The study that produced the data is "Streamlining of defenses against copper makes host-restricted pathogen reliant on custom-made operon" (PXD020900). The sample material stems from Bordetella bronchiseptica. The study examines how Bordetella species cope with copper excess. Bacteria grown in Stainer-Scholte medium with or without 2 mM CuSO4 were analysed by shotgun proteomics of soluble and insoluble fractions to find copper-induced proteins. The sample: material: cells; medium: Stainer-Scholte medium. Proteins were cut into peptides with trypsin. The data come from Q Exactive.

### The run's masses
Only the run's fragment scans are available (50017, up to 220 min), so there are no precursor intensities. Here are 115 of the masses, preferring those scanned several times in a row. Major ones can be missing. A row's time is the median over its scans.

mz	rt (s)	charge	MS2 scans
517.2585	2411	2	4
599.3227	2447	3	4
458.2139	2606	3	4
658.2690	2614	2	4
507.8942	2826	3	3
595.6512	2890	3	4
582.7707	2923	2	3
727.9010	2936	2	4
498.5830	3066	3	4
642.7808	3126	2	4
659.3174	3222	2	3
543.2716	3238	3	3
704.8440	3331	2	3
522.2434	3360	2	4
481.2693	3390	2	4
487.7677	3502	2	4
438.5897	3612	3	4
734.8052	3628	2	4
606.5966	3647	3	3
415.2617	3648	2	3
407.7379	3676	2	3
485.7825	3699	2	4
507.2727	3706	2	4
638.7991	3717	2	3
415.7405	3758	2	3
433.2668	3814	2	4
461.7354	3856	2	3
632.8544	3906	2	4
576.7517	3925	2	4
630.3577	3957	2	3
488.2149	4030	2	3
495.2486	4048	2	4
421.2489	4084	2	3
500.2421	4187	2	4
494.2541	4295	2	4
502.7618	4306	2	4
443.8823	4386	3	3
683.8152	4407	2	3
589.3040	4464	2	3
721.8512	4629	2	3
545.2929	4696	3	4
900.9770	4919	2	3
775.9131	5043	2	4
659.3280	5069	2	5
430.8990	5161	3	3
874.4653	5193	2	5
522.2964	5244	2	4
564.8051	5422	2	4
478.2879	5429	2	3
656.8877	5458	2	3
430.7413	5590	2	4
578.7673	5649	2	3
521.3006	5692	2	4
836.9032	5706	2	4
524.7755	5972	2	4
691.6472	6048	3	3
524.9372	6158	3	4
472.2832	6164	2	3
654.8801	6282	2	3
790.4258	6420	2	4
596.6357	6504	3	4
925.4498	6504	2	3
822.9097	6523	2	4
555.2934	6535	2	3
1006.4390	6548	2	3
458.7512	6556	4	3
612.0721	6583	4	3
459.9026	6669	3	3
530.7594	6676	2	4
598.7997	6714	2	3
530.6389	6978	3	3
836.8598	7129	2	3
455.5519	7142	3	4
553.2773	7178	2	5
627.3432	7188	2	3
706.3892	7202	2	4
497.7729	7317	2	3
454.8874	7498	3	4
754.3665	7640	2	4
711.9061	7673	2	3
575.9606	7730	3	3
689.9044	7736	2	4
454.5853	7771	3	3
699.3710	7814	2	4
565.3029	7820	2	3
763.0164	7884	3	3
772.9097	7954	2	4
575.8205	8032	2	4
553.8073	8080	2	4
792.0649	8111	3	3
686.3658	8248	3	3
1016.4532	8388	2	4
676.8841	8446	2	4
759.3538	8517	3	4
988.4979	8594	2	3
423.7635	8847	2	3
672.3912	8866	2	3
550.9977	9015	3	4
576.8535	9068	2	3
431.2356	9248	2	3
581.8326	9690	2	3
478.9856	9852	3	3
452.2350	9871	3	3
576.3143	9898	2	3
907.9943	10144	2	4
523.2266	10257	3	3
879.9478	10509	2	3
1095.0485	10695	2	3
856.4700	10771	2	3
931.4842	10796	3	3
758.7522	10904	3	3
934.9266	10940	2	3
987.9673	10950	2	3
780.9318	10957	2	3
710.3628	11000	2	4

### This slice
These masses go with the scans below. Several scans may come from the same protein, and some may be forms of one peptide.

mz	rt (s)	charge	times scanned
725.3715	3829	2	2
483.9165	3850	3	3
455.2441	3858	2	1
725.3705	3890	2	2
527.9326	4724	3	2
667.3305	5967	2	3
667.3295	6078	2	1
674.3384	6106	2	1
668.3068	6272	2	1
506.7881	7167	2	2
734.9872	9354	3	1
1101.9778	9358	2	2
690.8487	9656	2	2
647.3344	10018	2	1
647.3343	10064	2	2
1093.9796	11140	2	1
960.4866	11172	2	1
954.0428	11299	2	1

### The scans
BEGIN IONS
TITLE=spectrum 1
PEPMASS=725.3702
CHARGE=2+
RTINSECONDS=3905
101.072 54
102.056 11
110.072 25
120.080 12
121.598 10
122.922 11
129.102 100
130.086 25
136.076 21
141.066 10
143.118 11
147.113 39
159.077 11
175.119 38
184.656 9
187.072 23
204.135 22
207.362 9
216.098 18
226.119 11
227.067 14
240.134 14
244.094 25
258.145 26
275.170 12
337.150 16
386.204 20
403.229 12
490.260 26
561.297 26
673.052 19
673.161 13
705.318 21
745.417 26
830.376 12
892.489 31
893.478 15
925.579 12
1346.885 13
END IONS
Best candidate: ADQDKFALASQQK (0.99)
Protein: Beta-ketoadipyl-CoA thiolase (BB2014, A0A0H3LL38)
Peaks accounted for: 101.072 (Q immonium); 120.080 (F immonium); 129.102 (y1-18); 130.086 (y1-17); 147.113 (y1); 159.077 (a2); 187.072 (b2); 258.145 (y2-17); 275.170 (y2); 386.204 (y3-17); 403.229 (y3); 490.260 (y4); 561.297 (y5); 705.318 (b6); 745.417 (y7); 892.489 (y8)

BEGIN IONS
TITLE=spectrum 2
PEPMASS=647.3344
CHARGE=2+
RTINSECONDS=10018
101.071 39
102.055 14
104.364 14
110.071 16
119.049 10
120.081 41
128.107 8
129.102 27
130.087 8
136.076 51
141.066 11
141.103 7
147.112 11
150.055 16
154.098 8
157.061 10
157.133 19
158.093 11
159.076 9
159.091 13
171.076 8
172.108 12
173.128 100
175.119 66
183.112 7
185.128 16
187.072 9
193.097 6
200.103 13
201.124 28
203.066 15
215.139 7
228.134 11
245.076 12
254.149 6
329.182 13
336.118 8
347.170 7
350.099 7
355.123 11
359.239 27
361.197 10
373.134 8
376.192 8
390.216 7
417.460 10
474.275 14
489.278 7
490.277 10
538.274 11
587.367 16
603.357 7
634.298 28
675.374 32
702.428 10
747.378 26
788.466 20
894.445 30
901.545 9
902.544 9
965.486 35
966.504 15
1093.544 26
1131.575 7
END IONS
Best candidate: TVQAFIC[+57.0215]DAIR (0.99)
Protein: Beta-ketoadipyl-CoA thiolase (BB2014, A0A0H3LL38)
Peaks accounted for: 101.071 (Q immonium); 120.081 (F immonium); 157.133 (int. AI-28); 158.093 (y1-17); 159.076 (int. DA-28); 172.108 (int. QA-28); 173.128 (a2); 175.119 (y1); 183.112 (b2-18); 185.128 (int. AI); 187.072 (int. DA); 200.103 (int. QA); 201.124 (b2); 228.134 (int. VQ); 329.182 (b3); 347.170 (int. QAF); 359.239 (y3); 538.274 (y9-18(2+)); 634.298 (y5); 747.378 (y6); 894.445 (y7); 965.486 (y8); 1093.544 (y9)

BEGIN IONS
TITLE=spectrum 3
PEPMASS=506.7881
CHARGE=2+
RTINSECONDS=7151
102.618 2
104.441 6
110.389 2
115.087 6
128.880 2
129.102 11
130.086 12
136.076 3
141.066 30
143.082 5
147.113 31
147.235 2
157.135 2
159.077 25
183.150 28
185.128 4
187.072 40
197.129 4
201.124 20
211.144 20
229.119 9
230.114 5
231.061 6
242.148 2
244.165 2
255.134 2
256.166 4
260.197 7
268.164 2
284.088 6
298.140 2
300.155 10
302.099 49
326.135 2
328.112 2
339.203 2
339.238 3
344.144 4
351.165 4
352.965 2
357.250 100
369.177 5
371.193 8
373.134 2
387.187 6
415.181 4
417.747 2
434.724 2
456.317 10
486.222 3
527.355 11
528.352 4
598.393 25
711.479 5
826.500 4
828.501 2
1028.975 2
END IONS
Best candidate: ADDLAAVPIK (0.99)
Protein: Beta-ketoadipyl-CoA thiolase (BB2014, A0A0H3LL38)
Peaks accounted for: 115.087 (int. AA-28); 129.102 (y1-18); 130.086 (y1-17); 143.082 (int. AA); 147.113 (y1); 157.135 (int. LA-28); 159.077 (a2); 183.150 (int. PI-28); 185.128 (int. LA); 187.072 (b2); 197.129 (int. VP); 201.124 (int. DL-28); 211.144 (int. PI); 229.119 (int. DL); 231.061 (int. DD); 242.148 (int. AAV); 256.166 (int. LAA); 260.197 (y2); 268.164 (int. AVP); 284.088 (b3-18); 300.155 (int. DLA); 302.099 (b3); 339.203 (int. AAVP); 339.238 (y3-18); 344.144 (int. DDL); 357.250 (y3); 371.193 (int. DLAA); 387.187 (a4); 415.181 (b4); 456.317 (y4); 486.222 (b5); 527.355 (y5); 598.393 (y6); 711.479 (y7); 826.500 (y8)

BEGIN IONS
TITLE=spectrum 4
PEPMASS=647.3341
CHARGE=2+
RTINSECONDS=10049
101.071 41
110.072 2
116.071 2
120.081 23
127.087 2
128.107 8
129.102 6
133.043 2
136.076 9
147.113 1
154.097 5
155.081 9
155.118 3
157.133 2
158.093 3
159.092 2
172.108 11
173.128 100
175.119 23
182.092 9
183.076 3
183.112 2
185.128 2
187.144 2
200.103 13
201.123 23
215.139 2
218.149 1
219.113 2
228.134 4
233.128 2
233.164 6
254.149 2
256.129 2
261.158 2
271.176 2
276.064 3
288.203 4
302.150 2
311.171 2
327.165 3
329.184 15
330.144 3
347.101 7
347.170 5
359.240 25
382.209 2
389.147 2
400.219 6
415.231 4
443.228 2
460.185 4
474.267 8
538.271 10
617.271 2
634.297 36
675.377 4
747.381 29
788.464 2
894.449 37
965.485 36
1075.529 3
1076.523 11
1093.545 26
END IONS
The same precursor as scan 2. Recurring here: scan 2's b3, y1, y3, y5, y6, y7, y8 and y9.
Best candidate: TVQAFIC[+57.0215]DAIR (0.99)
Protein: Beta-ketoadipyl-CoA thiolase (BB2014, A0A0H3LL38)
Peaks accounted for: 101.071 (Q immonium); 120.081 (F immonium); 133.043 (C(cam) immonium); 157.133 (int. AI-28); 158.093 (y1-17); 172.108 (int. QA-28); 173.128 (a2); 175.119 (y1); 183.112 (b2-18); 185.128 (int. AI); 200.103 (int. QA); 201.123 (b2); 219.113 (int. AF); 228.134 (int. VQ); 233.164 (int. FI-28); 261.158 (int. FI); 271.176 (y2-17); 276.064 (int. C[+57.0215]D); 288.203 (y2); 311.171 (b3-18); 329.184 (b3); 347.101 (int. C[+57.0215]DA); 347.170 (int. QAF); 359.240 (y3); 382.209 (b4-18); 389.147 (int. IC[+57.0215]D); 400.219 (b4); 460.185 (int. IC[+57.0215]DA); 474.267 (y4); 538.271 (y9-18(2+)); 617.271 (y5-17); 634.297 (y5); 747.381 (y6); 894.449 (y7); 965.485 (y8); 1075.529 (y9-18); 1076.523 (y9-17); 1093.545 (y9)

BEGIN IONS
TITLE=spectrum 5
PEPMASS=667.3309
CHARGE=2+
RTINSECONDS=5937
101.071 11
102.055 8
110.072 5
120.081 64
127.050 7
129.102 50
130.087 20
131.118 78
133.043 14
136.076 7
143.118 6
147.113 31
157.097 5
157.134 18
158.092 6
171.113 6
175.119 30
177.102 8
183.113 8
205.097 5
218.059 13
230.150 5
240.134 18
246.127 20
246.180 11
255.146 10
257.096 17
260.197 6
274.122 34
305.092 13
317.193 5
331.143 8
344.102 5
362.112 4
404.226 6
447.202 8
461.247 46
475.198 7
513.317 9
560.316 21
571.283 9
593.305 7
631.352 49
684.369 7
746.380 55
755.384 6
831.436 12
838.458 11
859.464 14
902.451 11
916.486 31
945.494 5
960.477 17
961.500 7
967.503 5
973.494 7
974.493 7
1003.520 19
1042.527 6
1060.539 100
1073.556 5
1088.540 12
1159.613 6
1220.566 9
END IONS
Best candidate: LC[+57.0215]GSGLDAVGSAAR (0.99)
Protein: Beta-ketoadipyl-CoA thiolase (BB2014, A0A0H3LL38)
Peaks accounted for: 129.102 (int. VG-28); 133.043 (C(cam) immonium); 157.097 (int. VG); 158.092 (y1-17); 175.119 (y1); 218.059 (int. C[+57.0215]G); 246.127 (a2); 274.122 (b2); 305.092 (int. C[+57.0215]GS); 317.193 (y3); 331.143 (b3); 362.112 (int. C[+57.0215]GSG); 404.226 (y4); 447.202 (a5); 461.247 (y5); 475.198 (b5); 560.316 (y6); 631.352 (y7); 746.380 (y8); 859.464 (y9); 916.486 (y10); 1003.520 (y11); 1042.527 (y12-18); 1060.539 (y12); 1220.566 (y13)
Probably mixed in: VAREDLFEQVK (2+, m/z 667.36): 147.113 (y1); 171.113 (b2); 246.180 (y2); 571.283 (b5); 684.369 (b6); 831.436 (b7); 960.477 (b8); 1088.540 (b9)

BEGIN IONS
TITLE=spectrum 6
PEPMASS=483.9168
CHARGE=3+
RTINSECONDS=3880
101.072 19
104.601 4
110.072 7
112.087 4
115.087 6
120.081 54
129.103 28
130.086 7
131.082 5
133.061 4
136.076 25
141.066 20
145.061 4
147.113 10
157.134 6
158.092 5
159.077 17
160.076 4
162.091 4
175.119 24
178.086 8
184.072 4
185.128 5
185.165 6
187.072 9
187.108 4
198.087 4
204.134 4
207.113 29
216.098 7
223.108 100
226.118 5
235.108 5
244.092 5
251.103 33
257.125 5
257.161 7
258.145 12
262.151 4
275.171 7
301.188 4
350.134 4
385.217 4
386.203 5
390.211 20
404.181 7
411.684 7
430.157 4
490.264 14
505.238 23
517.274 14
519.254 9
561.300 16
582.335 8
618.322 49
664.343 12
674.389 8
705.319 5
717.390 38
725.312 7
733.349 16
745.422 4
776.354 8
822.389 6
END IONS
Same neutral mass as scan 1, in a different charge state and at about the same time. Shared peaks include that scan's b2, b6, y1, y2, y4, y5 and y7.
Best candidate: ADQDKFALASQQK (0.99)
Protein: Beta-ketoadipyl-CoA thiolase (BB2014, A0A0H3LL38)
Peaks accounted for: 101.072 (Q immonium); 120.081 (F immonium); 129.103 (y1-18); 130.086 (y1-17); 147.113 (y1); 159.077 (a2); 187.072 (b2); 257.161 (y2-18); 258.145 (y2-17); 275.171 (y2); 385.217 (y3-18); 386.203 (y3-17); 430.157 (b4); 490.264 (y4); 519.254 (int. QDKF); 561.300 (y5); 674.389 (y6); 705.319 (b6); 745.422 (y7); 776.354 (b7)

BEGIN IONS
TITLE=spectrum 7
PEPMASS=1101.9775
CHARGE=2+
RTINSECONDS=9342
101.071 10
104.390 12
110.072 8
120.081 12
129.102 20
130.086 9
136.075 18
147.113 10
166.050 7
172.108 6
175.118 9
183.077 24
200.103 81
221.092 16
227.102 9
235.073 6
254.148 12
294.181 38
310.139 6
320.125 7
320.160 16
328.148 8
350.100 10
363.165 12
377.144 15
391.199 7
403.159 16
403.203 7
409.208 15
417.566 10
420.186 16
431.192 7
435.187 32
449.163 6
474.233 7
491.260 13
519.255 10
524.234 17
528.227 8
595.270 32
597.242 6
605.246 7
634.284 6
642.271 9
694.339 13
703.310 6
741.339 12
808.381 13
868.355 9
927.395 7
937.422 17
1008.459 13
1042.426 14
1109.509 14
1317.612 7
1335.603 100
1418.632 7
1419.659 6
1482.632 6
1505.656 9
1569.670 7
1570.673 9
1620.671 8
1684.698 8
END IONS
Best candidate: AQYGVDSM[+15.9949]PETAENVADDFK (0.99)
Protein: Beta-ketoadipyl-CoA thiolase (BB2014, A0A0H3LL38)
Peaks accounted for: 101.071 (Q immonium); 120.081 (F immonium); 129.102 (y1-18); 130.086 (y1-17); 136.075 (Y immonium); 147.113 (y1); 172.108 (a2); 183.077 (b2-17); 200.103 (b2); 221.092 (int. YG); 227.102 (int. PE); 235.073 (int. SM[+15.9949]); 294.181 (y2); 310.139 (int. PET-18); 320.160 (int. YGV); 328.148 (int. PET); 350.100 (int. DSM[+15.9949]); 363.165 (b3); 391.199 (y3-18); 403.159 (b4-17); 409.208 (y3); 420.186 (b4); 435.187 (int. YGVD); 449.163 (int. ADDF); 491.260 (a5); 519.255 (b5); 524.234 (y4); 528.227 (int. PETAE); 595.270 (y5); 634.284 (b6); 642.271 (int. PETAEN); 694.339 (y6); 703.310 (b7-18); 808.381 (y7); 868.355 (b8); 937.422 (y8); 1008.459 (y9); 1109.509 (y10); 1335.603 (y12); 1418.632 (y13-64); 1482.632 (y13); 1569.670 (y14); 1570.673 (y14 iso1); 1684.698 (y15)

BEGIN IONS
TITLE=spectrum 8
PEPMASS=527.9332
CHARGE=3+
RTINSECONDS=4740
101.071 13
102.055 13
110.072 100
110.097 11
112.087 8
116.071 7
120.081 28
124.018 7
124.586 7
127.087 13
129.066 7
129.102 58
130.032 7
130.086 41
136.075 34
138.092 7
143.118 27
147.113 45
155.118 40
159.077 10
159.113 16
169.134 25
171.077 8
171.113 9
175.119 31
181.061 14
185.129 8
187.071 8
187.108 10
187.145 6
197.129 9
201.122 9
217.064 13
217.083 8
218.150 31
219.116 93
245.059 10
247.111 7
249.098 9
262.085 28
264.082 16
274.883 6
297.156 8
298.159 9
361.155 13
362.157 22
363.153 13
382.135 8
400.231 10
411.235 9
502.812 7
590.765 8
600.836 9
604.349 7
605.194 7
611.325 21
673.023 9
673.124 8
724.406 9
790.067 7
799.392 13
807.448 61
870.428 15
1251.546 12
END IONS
Best candidate: DEHPRDTSLEALAK (0.90)
Protein: Beta-ketoadipyl-CoA thiolase (BB2014, A0A0H3LL38)
Peaks accounted for: 102.055 (E immonium); 110.072 (H immonium); 112.087 (R-17 immonium); 129.102 (y1-18); 130.086 (y1-17); 147.113 (y1); 201.122 (y2-17); 217.083 (a2); 218.150 (y2); 382.135 (b3); 590.765 (b10(2+)); 600.836 (y11(2+)); 1251.546 (b11)

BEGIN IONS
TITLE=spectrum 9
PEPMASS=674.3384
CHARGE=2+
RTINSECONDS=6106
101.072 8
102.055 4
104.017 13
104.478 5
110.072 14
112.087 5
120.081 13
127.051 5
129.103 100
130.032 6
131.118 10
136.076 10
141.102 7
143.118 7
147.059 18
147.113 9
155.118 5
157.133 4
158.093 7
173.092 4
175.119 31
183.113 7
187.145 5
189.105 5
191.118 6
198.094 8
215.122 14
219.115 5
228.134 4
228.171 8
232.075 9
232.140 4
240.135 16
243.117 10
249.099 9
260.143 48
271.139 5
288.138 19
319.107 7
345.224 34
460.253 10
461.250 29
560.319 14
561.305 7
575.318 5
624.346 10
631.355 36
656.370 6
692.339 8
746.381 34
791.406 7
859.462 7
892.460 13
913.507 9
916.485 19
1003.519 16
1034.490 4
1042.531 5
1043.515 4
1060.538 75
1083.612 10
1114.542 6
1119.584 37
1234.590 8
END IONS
Relative to scan 5, this peptide measures about 14.01 Da heavier. Shared peaks include scan 5's y5, y6, y7, y8, y9, y10, y11 and y12. Shifted by that mass: scan 5's b2 to 288.138, y13 to 1234.590.
Best candidate: LC[+71.0371]GSGLDAVGSAAR (0.90)
Protein: Beta-ketoadipyl-CoA thiolase (BB2014, A0A0H3LL38)
Peaks accounted for: 112.087 (R-17 immonium); 158.093 (y1-17); 175.119 (y1); 228.134 (int. AVG); 260.143 (a2); 288.138 (b2); 319.107 (int. C[+71.0371]GS); 461.250 (y5); 560.319 (y6); 631.355 (y7); 746.381 (y8); 859.462 (y9); 916.485 (y10); 1003.519 (y11); 1042.531 (y12-18); 1043.515 (y12-17); 1060.538 (y12); 1234.590 (y13)

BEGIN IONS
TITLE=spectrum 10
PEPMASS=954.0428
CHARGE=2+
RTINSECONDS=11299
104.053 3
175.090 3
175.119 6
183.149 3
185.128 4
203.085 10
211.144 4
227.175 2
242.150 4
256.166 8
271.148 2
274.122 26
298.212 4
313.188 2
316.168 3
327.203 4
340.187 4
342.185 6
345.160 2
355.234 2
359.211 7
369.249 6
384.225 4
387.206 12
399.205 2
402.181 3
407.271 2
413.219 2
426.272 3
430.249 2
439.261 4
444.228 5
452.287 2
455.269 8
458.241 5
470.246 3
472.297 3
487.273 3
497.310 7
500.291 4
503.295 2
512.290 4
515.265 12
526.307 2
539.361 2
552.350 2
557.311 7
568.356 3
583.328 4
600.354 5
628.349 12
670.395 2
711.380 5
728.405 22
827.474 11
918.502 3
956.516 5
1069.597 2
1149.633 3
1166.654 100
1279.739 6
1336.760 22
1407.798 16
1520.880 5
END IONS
Best candidate: MAALLAGLPIEVPGATINR (0.99)
Protein: Beta-ketoadipyl-CoA thiolase (BB2014, A0A0H3LL38)
Peaks accounted for: 104.053 (M immonium); 175.090 (a2); 175.119 (y1); 183.149 (int. LP-28); 185.128 (int. AL); 203.085 (b2); 211.144 (int. LP); 227.175 (int. LL); 242.150 (int. LAG); 256.166 (int. AAL); 274.122 (b3); 298.212 (int. ALL); 340.187 (int. PIE); 355.234 (int. LLAG); 359.211 (a4); 369.249 (int. AALL); 387.206 (b4); 470.246 (y9-17(2+)); 472.297 (a5); 500.291 (b5); 503.295 (y4); 600.354 (a7); 628.349 (b7); 711.380 (y7-17); 728.405 (y7); 827.474 (y8); 956.516 (y9); 1069.597 (y10); 1149.633 (y11-17); 1166.654 (y11); 1279.739 (y12); 1336.760 (y13); 1407.798 (y14); 1520.880 (y15)

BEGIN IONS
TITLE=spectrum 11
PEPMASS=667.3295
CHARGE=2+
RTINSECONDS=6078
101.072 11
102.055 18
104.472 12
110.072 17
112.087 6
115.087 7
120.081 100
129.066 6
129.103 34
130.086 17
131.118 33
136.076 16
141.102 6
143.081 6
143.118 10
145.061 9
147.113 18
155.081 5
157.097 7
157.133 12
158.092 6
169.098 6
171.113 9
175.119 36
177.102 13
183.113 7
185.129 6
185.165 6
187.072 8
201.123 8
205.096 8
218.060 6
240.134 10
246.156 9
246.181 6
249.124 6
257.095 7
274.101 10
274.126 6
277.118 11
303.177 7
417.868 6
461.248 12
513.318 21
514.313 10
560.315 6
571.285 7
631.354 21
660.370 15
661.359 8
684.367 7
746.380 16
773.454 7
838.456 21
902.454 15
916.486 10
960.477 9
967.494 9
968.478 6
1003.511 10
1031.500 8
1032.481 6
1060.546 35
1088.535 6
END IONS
The same precursor as scan 5, but 2 min later. Shared peaks include that scan's y1, y5, y6, y7, y8, y10, y11 and y12.
Best candidate: LC[+57.0215]GSGLDAVGSAAR (0.99)
Protein: Beta-ketoadipyl-CoA thiolase (BB2014, A0A0H3LL38)
Peaks accounted for: 112.087 (R-17 immonium); 158.092 (y1-17); 175.119 (y1); 246.156 (y2); 274.126 (b2); 461.248 (y5); 560.315 (y6); 631.354 (y7); 746.380 (y8); 916.486 (y10); 1003.511 (y11); 1060.546 (y12)

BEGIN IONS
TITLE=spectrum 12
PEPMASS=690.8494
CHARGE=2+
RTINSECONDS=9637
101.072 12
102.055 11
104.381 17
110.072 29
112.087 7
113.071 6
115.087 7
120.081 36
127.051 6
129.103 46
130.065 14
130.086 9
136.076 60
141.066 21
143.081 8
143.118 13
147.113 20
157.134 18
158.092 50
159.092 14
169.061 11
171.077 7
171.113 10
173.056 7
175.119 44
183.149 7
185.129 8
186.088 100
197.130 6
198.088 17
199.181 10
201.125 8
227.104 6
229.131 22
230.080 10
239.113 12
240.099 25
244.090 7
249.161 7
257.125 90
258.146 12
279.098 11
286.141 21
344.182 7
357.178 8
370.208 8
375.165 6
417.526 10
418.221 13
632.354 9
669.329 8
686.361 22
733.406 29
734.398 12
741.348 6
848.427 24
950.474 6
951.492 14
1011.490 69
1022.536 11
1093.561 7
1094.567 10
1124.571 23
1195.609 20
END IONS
Best candidate: NAAIYDTTIGWR (0.99)
Protein: Beta-ketoadipyl-CoA thiolase (BB2014, A0A0H3LL38)
Peaks accounted for: 112.087 (R-17 immonium); 115.087 (int. AA-28); 136.076 (Y immonium); 143.081 (int. AA); 143.118 (int. IG-28); 157.134 (int. AI-28); 158.092 (a2); 159.092 (W immonium); 169.061 (b2-17); 171.113 (int. IG); 175.119 (y1); 185.129 (int. AI); 186.088 (b2); 229.131 (a3); 239.113 (b3-18); 240.099 (b3-17); 257.125 (b3); 279.098 (int. YD); 370.208 (b4); 418.221 (y3); 632.354 (y5); 733.406 (y6); 848.427 (y7); 1011.490 (y8); 1124.571 (y9); 1195.609 (y10)

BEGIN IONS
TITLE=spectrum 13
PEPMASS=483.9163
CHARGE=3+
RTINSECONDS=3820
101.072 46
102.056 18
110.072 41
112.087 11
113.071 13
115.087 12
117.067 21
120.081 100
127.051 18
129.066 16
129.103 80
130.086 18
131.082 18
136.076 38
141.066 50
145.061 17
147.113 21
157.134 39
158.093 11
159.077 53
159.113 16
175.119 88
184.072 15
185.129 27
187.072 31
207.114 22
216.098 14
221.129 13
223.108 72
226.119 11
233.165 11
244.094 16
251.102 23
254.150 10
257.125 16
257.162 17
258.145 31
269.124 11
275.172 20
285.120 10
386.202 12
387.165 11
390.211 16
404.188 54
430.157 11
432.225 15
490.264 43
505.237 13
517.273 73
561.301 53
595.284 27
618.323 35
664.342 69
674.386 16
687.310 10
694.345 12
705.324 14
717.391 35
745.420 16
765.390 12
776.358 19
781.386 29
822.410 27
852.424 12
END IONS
The same neutral mass as scan 1, in a different charge state. Shared peaks include scan 1's b2, b6, y1, y2, y4, y5 and y7.
Best candidate: ADQDKFALASQQK (0.99)
Protein: Beta-ketoadipyl-CoA thiolase (BB2014, A0A0H3LL38)
Peaks accounted for: 101.072 (Q immonium); 120.081 (F immonium); 129.103 (y1-18); 130.086 (y1-17); 147.113 (y1); 159.077 (a2); 187.072 (b2); 257.162 (y2-18); 258.145 (y2-17); 275.172 (y2); 386.202 (y3-17); 430.157 (b4); 490.264 (y4); 561.301 (y5); 674.386 (y6); 687.310 (b6-18); 705.324 (b6); 745.420 (y7); 776.358 (b7)
Probably mixed in: GSGTFLNDR (2+, m/z 483.74): 145.061 (b2); 175.119 (y1); 404.188 (y3); 517.273 (y4); 664.342 (y5); 765.390 (y6); 822.410 (y7)

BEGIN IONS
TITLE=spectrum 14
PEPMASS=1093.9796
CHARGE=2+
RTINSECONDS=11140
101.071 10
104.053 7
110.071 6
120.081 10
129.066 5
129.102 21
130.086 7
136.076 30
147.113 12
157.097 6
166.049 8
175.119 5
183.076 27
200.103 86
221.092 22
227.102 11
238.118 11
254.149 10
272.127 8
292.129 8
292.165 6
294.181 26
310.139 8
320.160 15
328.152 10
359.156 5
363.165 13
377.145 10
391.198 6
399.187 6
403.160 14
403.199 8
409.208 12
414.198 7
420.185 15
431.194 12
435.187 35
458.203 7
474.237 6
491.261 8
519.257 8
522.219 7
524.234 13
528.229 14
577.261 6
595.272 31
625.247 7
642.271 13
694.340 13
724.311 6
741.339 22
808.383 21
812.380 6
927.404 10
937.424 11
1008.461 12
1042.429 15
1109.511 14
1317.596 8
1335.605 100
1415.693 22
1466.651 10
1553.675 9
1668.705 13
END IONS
Relative to scan 7, this peptide measures about 16.00 Da lighter. Recurring here: that scan's y4, y5, y6, y7, y8, y9, y10 and y12. Shifted by that mass: that scan's y13 to 1466.651, y14 to 1553.675, y15 to 1668.705.
Best candidate: AQYGVDSMPETAENVADDFK (0.99)
Protein: Beta-ketoadipyl-CoA thiolase (BB2014, A0A0H3LL38)
Peaks accounted for: 101.071 (Q immonium); 104.053 (M immonium); 120.081 (F immonium); 129.102 (y1-18); 130.086 (y1-17); 136.076 (Y immonium); 147.113 (y1); 157.097 (int. GV); 183.076 (b2-17); 200.103 (b2); 221.092 (int. YG); 227.102 (int. PE); 292.129 (int. QY); 294.181 (y2); 310.139 (int. PET-18); 320.160 (int. YGV); 328.152 (int. PET); 359.156 (int. GVDS); 363.165 (b3); 391.198 (y3-18); 399.187 (int. PETA); 403.160 (b4-17); 409.208 (y3); 414.198 (int. AENV); 420.185 (b4); 435.187 (int. YGVD); 491.261 (a5); 519.257 (b5); 524.234 (y4); 528.229 (int. PETAE); 577.261 (y5-18); 595.272 (y5); 642.271 (int. PETAEN); 694.340 (y6); 808.383 (y7); 937.424 (y8); 1008.461 (y9); 1109.511 (y10); 1317.596 (y12-18); 1335.605 (y12); 1466.651 (y13); 1553.675 (y14); 1668.705 (y15)

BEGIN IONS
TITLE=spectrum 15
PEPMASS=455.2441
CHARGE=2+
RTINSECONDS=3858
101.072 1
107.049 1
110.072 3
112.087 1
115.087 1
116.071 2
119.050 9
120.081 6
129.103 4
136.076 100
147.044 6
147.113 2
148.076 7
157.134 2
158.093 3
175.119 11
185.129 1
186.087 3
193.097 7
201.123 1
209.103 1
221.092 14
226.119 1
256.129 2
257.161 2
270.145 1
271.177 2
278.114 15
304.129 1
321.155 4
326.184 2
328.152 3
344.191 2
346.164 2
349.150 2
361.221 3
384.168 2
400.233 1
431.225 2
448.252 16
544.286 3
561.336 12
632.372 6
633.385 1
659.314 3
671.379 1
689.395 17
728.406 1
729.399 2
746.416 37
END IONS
Best candidate: YGGALSSVR (0.99)
Protein: Beta-ketoadipyl-CoA thiolase (BB2014, A0A0H3LL38)
Peaks accounted for: 112.087 (R-17 immonium); 136.076 (Y immonium); 157.134 (int. AL-28); 158.093 (y1-17); 175.119 (y1); 185.129 (int. AL); 186.087 (int. GGA); 193.097 (a2); 201.123 (int. LS); 221.092 (b2); 257.161 (y2-17); 278.114 (b3); 321.155 (a4); 344.191 (y3-17); 349.150 (b4); 361.221 (y3); 431.225 (y4-17); 448.252 (y4); 561.336 (y5); 632.372 (y6); 671.379 (y7-18); 689.395 (y7); 728.406 (y8-18); 746.416 (y8)
Probably mixed in: HAHFVLDGSGPAR (3+, m/z 455.23): 209.103 (b2); 346.164 (b3); 400.233 (y4); 544.286 (y6); 659.314 (y7)

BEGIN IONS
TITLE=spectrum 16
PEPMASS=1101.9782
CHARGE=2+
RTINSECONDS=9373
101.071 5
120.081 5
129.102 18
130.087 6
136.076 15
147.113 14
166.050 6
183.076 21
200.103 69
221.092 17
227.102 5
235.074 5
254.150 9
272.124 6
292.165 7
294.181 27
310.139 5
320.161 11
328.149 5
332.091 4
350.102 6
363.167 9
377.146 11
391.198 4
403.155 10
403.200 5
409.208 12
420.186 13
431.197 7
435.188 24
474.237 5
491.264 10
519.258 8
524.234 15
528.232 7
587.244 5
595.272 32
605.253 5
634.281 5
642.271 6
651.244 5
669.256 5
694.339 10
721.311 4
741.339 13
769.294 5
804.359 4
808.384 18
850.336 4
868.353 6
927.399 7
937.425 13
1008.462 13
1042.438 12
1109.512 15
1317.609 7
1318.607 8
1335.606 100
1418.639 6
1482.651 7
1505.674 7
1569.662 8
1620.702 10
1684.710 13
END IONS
The same precursor as scan 7. Shared peaks include that scan's y7, y8, y9, y10, y12, y13, y14 and y15.
Best candidate: AQYGVDSM[+15.9949]PETAENVADDFK (0.99)
Protein: Beta-ketoadipyl-CoA thiolase (BB2014, A0A0H3LL38)
Peaks accounted for: 101.071 (Q immonium); 120.081 (F immonium); 129.102 (y1-18); 130.087 (y1-17); 136.076 (Y immonium); 147.113 (y1); 183.076 (b2-17); 200.103 (b2); 221.092 (int. YG); 227.102 (int. PE); 235.074 (int. SM[+15.9949]); 272.124 (int. GVD); 294.181 (y2); 310.139 (int. PET-18); 320.161 (int. YGV); 328.149 (int. PET); 332.091 (int. DSM[+15.9949]-18); 350.102 (int. DSM[+15.9949]); 363.167 (b3); 391.198 (y3-18); 409.208 (y3); 420.186 (b4); 435.188 (int. YGVD); 491.264 (a5); 519.258 (b5); 524.234 (y4); 528.232 (int. PETAE); 595.272 (y5); 634.281 (b6); 642.271 (int. PETAEN); 694.339 (y6); 721.311 (b7); 808.384 (y7); 850.336 (b8-18); 868.353 (b8); 937.425 (y8); 1008.462 (y9); 1109.512 (y10); 1335.606 (y12); 1418.639 (y13-64); 1482.651 (y13); 1505.674 (y14-64); 1569.662 (y14); 1620.702 (y15-64); 1684.710 (y15)

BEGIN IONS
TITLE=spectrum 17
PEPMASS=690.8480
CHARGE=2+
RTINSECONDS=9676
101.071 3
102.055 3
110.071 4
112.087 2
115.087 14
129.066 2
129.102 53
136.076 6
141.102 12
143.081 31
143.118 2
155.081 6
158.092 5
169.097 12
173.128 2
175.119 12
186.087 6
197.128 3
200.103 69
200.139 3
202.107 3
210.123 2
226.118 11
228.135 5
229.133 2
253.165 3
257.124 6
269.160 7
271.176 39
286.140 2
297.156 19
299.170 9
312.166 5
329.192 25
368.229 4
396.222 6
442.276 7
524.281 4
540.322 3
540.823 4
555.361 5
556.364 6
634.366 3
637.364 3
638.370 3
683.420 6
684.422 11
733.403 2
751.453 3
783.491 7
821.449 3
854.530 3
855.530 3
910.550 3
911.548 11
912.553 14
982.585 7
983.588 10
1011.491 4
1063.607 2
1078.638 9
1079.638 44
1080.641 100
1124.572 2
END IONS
The same precursor as scan 12. Recurring here: scan 12's b2, b3, y1, y6, y8 and y9.
Best candidate: NAAIYDTTIGWR (0.90)
Protein: Beta-ketoadipyl-CoA thiolase (BB2014, A0A0H3LL38)
Peaks accounted for: 112.087 (R-17 immonium); 136.076 (Y immonium); 158.092 (a2); 175.119 (y1); 186.087 (b2); 229.133 (a3); 257.124 (b3); 733.403 (y6); 1011.491 (y8); 1124.572 (y9)

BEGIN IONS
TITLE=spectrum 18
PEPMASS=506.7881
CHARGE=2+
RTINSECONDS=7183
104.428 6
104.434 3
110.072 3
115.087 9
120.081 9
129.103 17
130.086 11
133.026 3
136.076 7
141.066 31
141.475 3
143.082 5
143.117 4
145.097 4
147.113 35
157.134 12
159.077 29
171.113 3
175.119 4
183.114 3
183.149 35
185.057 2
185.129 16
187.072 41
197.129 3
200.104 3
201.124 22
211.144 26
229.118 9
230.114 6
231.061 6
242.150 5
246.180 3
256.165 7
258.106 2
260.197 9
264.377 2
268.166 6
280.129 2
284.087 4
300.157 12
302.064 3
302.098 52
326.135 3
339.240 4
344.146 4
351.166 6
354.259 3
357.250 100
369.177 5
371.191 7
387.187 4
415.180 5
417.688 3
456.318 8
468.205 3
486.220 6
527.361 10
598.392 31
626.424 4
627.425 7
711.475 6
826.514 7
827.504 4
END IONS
Same precursor as scan 3. The peaks in common include scan 3's b5, y1, y2, y3, y4, y5, y6 and y7.
Best candidate: ADDLAAVPIK (0.99)
Protein: Beta-ketoadipyl-CoA thiolase (BB2014, A0A0H3LL38)
Peaks accounted for: 115.087 (int. AA-28); 129.103 (y1-18); 130.086 (y1-17); 143.082 (int. AA); 143.117 (int. AV-28); 147.113 (y1); 157.134 (int. LA-28); 159.077 (a2); 171.113 (int. AV); 183.149 (int. PI-28); 185.129 (int. LA); 187.072 (b2); 197.129 (int. VP); 201.124 (int. DL-28); 211.144 (int. PI); 229.118 (int. DL); 231.061 (int. DD); 242.150 (int. AAV); 256.165 (int. LAA); 260.197 (y2); 268.166 (int. AVP); 284.087 (b3-18); 300.157 (int. DLA); 302.098 (b3); 339.240 (y3-18); 344.146 (int. DDL); 357.250 (y3); 371.191 (int. DLAA); 387.187 (a4); 415.180 (b4); 456.318 (y4); 468.205 (b5-18); 486.220 (b5); 527.361 (y5); 598.392 (y6); 711.475 (y7)

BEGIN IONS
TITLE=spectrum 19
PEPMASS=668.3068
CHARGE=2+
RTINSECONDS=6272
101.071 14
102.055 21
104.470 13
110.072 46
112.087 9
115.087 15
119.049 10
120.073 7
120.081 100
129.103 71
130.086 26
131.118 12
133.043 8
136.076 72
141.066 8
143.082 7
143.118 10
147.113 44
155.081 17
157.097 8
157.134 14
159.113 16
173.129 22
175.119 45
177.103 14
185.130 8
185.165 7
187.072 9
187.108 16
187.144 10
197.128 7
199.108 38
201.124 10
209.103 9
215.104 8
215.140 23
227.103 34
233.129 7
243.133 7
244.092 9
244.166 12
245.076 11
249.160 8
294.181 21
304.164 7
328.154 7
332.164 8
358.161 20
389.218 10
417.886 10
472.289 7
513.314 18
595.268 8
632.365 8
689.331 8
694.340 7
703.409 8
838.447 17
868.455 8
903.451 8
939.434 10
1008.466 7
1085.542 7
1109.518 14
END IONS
Relative to scan 14, this peptide measures about 851.35 Da lighter. Recurring here: that scan's y1, y2, y5, y6, y9 and y10.
Best candidate: PETAENVADDFK (0.99)
Protein: Beta-ketoadipyl-CoA thiolase (BB2014, A0A0H3LL38)
Peaks accounted for: 102.055 (E immonium); 120.081 (F immonium); 129.103 (y1-18); 130.086 (y1-17); 147.113 (y1); 199.108 (a2); 227.103 (b2); 294.181 (y2); 328.154 (b3); 595.268 (y5); 694.340 (y6); 1008.466 (y9); 1109.518 (y10)

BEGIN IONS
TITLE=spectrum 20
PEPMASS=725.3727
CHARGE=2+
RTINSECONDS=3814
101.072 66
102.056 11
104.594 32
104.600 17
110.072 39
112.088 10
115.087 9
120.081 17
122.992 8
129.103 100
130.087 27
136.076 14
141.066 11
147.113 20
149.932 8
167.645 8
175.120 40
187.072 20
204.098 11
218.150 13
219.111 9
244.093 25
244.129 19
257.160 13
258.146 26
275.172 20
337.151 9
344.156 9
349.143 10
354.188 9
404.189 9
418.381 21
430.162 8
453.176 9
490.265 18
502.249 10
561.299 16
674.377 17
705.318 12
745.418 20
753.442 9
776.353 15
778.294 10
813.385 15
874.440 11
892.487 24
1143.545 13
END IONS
The same neutral mass as scan 6, at another charge. The peaks in common include scan 6's b6, b7, y1, y2, y4, y5, y6 and y7.
Best candidate: ADQDKFALASQQK (0.99)
Protein: Beta-ketoadipyl-CoA thiolase (BB2014, A0A0H3LL38)
Peaks accounted for: 101.072 (Q immonium); 120.081 (F immonium); 129.103 (y1-18); 130.087 (y1-17); 147.113 (y1); 187.072 (b2); 257.160 (y2-18); 258.146 (y2-17); 275.172 (y2); 344.156 (b6-18(2+)); 430.162 (b4); 490.265 (y4); 561.299 (y5); 674.377 (y6); 705.318 (b6); 745.418 (y7); 776.353 (b7); 892.487 (y8)

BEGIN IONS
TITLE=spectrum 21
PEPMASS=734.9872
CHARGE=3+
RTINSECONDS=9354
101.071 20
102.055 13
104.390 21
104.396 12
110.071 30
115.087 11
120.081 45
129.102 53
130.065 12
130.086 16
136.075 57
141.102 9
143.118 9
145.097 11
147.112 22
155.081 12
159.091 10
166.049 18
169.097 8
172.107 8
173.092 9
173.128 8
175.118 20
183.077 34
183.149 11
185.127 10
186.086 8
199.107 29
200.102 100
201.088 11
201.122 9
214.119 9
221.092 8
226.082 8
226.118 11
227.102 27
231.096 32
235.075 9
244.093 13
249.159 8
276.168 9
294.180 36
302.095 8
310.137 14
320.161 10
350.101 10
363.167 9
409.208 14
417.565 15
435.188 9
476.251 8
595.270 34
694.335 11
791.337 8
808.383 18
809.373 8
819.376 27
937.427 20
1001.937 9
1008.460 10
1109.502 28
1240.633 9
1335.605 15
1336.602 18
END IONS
Same neutral mass as scan 7, at another charge and at about the same time. Recurring here: that scan's y3, y5, y6, y7, y8, y9, y10 and y12.
Best candidate: AQYGVDSM[+15.9949]PETAENVADDFK (0.99)
Protein: Beta-ketoadipyl-CoA thiolase (BB2014, A0A0H3LL38)
Peaks accounted for: 101.071 (Q immonium); 102.055 (E immonium); 120.081 (F immonium); 129.102 (y1-18); 130.086 (y1-17); 136.075 (Y immonium); 145.097 (int. TA-28); 147.112 (y1); 155.081 (int. TA-18); 172.107 (a2); 173.092 (int. TA); 183.077 (b2-17); 199.107 (int. PE-28); 200.102 (b2); 201.088 (int. AE); 214.119 (int. NV); 221.092 (int. YG); 226.082 (int. EN-18); 227.102 (int. PE); 231.096 (int. ET); 235.075 (int. SM[+15.9949]); 244.093 (int. EN); 276.168 (y2-18); 294.180 (y2); 302.095 (int. ADD); 320.161 (int. YGV); 350.101 (int. DSM[+15.9949]); 363.167 (b3); 409.208 (y3); 435.188 (int. YGVD); 595.270 (y5); 694.335 (y6); 808.383 (y7); 937.427 (y8); 1008.460 (y9); 1109.502 (y10); 1335.605 (y12); 1336.602 (y12 iso1)

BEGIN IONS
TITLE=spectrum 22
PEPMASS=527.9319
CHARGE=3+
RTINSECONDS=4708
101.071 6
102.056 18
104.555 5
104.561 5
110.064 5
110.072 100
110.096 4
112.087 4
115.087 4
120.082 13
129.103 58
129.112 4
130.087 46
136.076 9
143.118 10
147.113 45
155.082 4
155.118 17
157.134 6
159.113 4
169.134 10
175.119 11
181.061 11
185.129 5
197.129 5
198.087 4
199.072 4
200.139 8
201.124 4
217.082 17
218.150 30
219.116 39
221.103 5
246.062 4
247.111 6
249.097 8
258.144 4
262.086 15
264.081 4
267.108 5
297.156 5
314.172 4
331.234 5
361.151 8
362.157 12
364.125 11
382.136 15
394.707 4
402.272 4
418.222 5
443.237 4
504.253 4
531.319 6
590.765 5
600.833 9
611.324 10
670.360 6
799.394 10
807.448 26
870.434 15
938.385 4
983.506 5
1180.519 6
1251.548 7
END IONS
Same precursor as scan 8. Recurring here: scan 8's b3, b10(2+), y1, y2 and y11(2+).
Best candidate: DEHPRDTSLEALAK (0.99)
Protein: Beta-ketoadipyl-CoA thiolase (BB2014, A0A0H3LL38)
Peaks accounted for: 102.056 (E immonium); 110.072 (H immonium); 112.087 (R-17 immonium); 129.103 (y1-18); 129.112 (R immonium); 130.087 (y1-17); 147.113 (y1); 157.134 (int. AL-28); 185.129 (int. AL); 200.139 (y2-18); 201.124 (y2-17); 217.082 (a2); 218.150 (y2); 249.097 (int. EH-18); 267.108 (int. EH); 314.172 (int. LEA); 331.234 (y3); 364.125 (b3-18); 382.136 (b3); 402.272 (y4); 531.319 (y5); 590.765 (b10(2+)); 600.833 (y11(2+)); 1180.519 (b10)

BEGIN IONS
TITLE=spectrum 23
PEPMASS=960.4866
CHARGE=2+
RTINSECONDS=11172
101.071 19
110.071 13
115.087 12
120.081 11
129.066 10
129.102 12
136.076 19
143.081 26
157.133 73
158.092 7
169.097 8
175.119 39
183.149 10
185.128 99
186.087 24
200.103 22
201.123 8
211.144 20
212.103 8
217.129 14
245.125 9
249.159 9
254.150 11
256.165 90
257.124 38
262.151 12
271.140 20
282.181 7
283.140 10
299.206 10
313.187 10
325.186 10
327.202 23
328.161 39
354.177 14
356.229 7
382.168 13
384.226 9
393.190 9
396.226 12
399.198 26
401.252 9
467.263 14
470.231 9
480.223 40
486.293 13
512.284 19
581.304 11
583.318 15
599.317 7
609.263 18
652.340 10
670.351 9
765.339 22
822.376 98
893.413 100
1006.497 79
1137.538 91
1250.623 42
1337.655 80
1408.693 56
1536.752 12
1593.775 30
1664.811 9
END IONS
Best candidate: AIAAGQASLMLAGGVESMSR (0.99)
Protein: Beta-ketoadipyl-CoA thiolase (BB2014, A0A0H3LL38)
Peaks accounted for: 101.071 (Q immonium); 115.087 (int. AA-28); 129.066 (int. AG); 143.081 (int. AA); 157.133 (a2); 158.092 (y1-17); 175.119 (y1); 185.128 (b2); 186.087 (int. GQ); 200.103 (int. QA); 201.123 (int. SL); 245.125 (y2-17); 256.165 (b3); 257.124 (int. AGQ); 262.151 (y2); 299.206 (a4); 313.187 (int. IAAG); 327.202 (b4); 328.161 (int. AAGQ); 356.229 (a5); 384.226 (b5); 393.190 (y3); 480.223 (y4); 512.284 (b6); 583.318 (b7); 609.263 (y5); 652.340 (b8-18); 670.351 (b8); 822.376 (y8); 893.413 (y9); 1006.497 (y10); 1137.538 (y11); 1250.623 (y12); 1337.655 (y13); 1408.693 (y14); 1536.752 (y15); 1593.775 (y16); 1664.811 (y17)

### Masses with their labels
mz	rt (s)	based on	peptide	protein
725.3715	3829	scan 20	ADQDKFALASQQK	Beta-ketoadipyl-CoA thiolase (A0A0H3LL38)
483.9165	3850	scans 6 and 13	ADQDKFALASQQK	Beta-ketoadipyl-CoA thiolase (A0A0H3LL38)
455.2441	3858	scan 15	YGGALSSVR	Beta-ketoadipyl-CoA thiolase (A0A0H3LL38)
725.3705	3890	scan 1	ADQDKFALASQQK	Beta-ketoadipyl-CoA thiolase (A0A0H3LL38)
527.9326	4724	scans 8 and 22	DEHPRDTSLEALAK	Beta-ketoadipyl-CoA thiolase (A0A0H3LL38)
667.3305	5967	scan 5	LC[+57.0215]GSGLDAVGSAAR	Beta-ketoadipyl-CoA thiolase (A0A0H3LL38)
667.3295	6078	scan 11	LC[+57.0215]GSGLDAVGSAAR	Beta-ketoadipyl-CoA thiolase (A0A0H3LL38)
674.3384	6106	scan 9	LC[+71.0371]GSGLDAVGSAAR	Beta-ketoadipyl-CoA thiolase (A0A0H3LL38)
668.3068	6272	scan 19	PETAENVADDFK	Beta-ketoadipyl-CoA thiolase (A0A0H3LL38)
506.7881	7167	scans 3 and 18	ADDLAAVPIK	Beta-ketoadipyl-CoA thiolase (A0A0H3LL38)
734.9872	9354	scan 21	AQYGVDSM[+15.9949]PETAENVADDFK	Beta-ketoadipyl-CoA thiolase (A0A0H3LL38)
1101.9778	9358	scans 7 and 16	AQYGVDSM[+15.9949]PETAENVADDFK	Beta-ketoadipyl-CoA thiolase (A0A0H3LL38)
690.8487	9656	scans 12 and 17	NAAIYDTTIGWR	Beta-ketoadipyl-CoA thiolase (A0A0H3LL38)
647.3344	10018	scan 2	TVQAFIC[+57.0215]DAIR	Beta-ketoadipyl-CoA thiolase (A0A0H3LL38)
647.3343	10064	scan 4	TVQAFIC[+57.0215]DAIR	Beta-ketoadipyl-CoA thiolase (A0A0H3LL38)
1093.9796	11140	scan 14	AQYGVDSMPETAENVADDFK	Beta-ketoadipyl-CoA thiolase (A0A0H3LL38)
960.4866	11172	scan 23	AIAAGQASLMLAGGVESMSR	Beta-ketoadipyl-CoA thiolase (A0A0H3LL38)
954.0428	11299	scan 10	MAALLAGLPIEVPGATINR	Beta-ketoadipyl-CoA thiolase (A0A0H3LL38)

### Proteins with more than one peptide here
- Scans 1, 2, 3, 4, 5, 6, 7, 8, 9, 10, 11, 12, 13, 14, 15, 16, 17, 18, 19, 20, 21, 22 and 23: 11 peptides of Beta-ketoadipyl-CoA thiolase (BB2014, A0A0H3LL38). These scans cover residues 2-12, 18-36, 71-123, 138-149, 157-176, 180-192 and 224-237 of its 401 residues.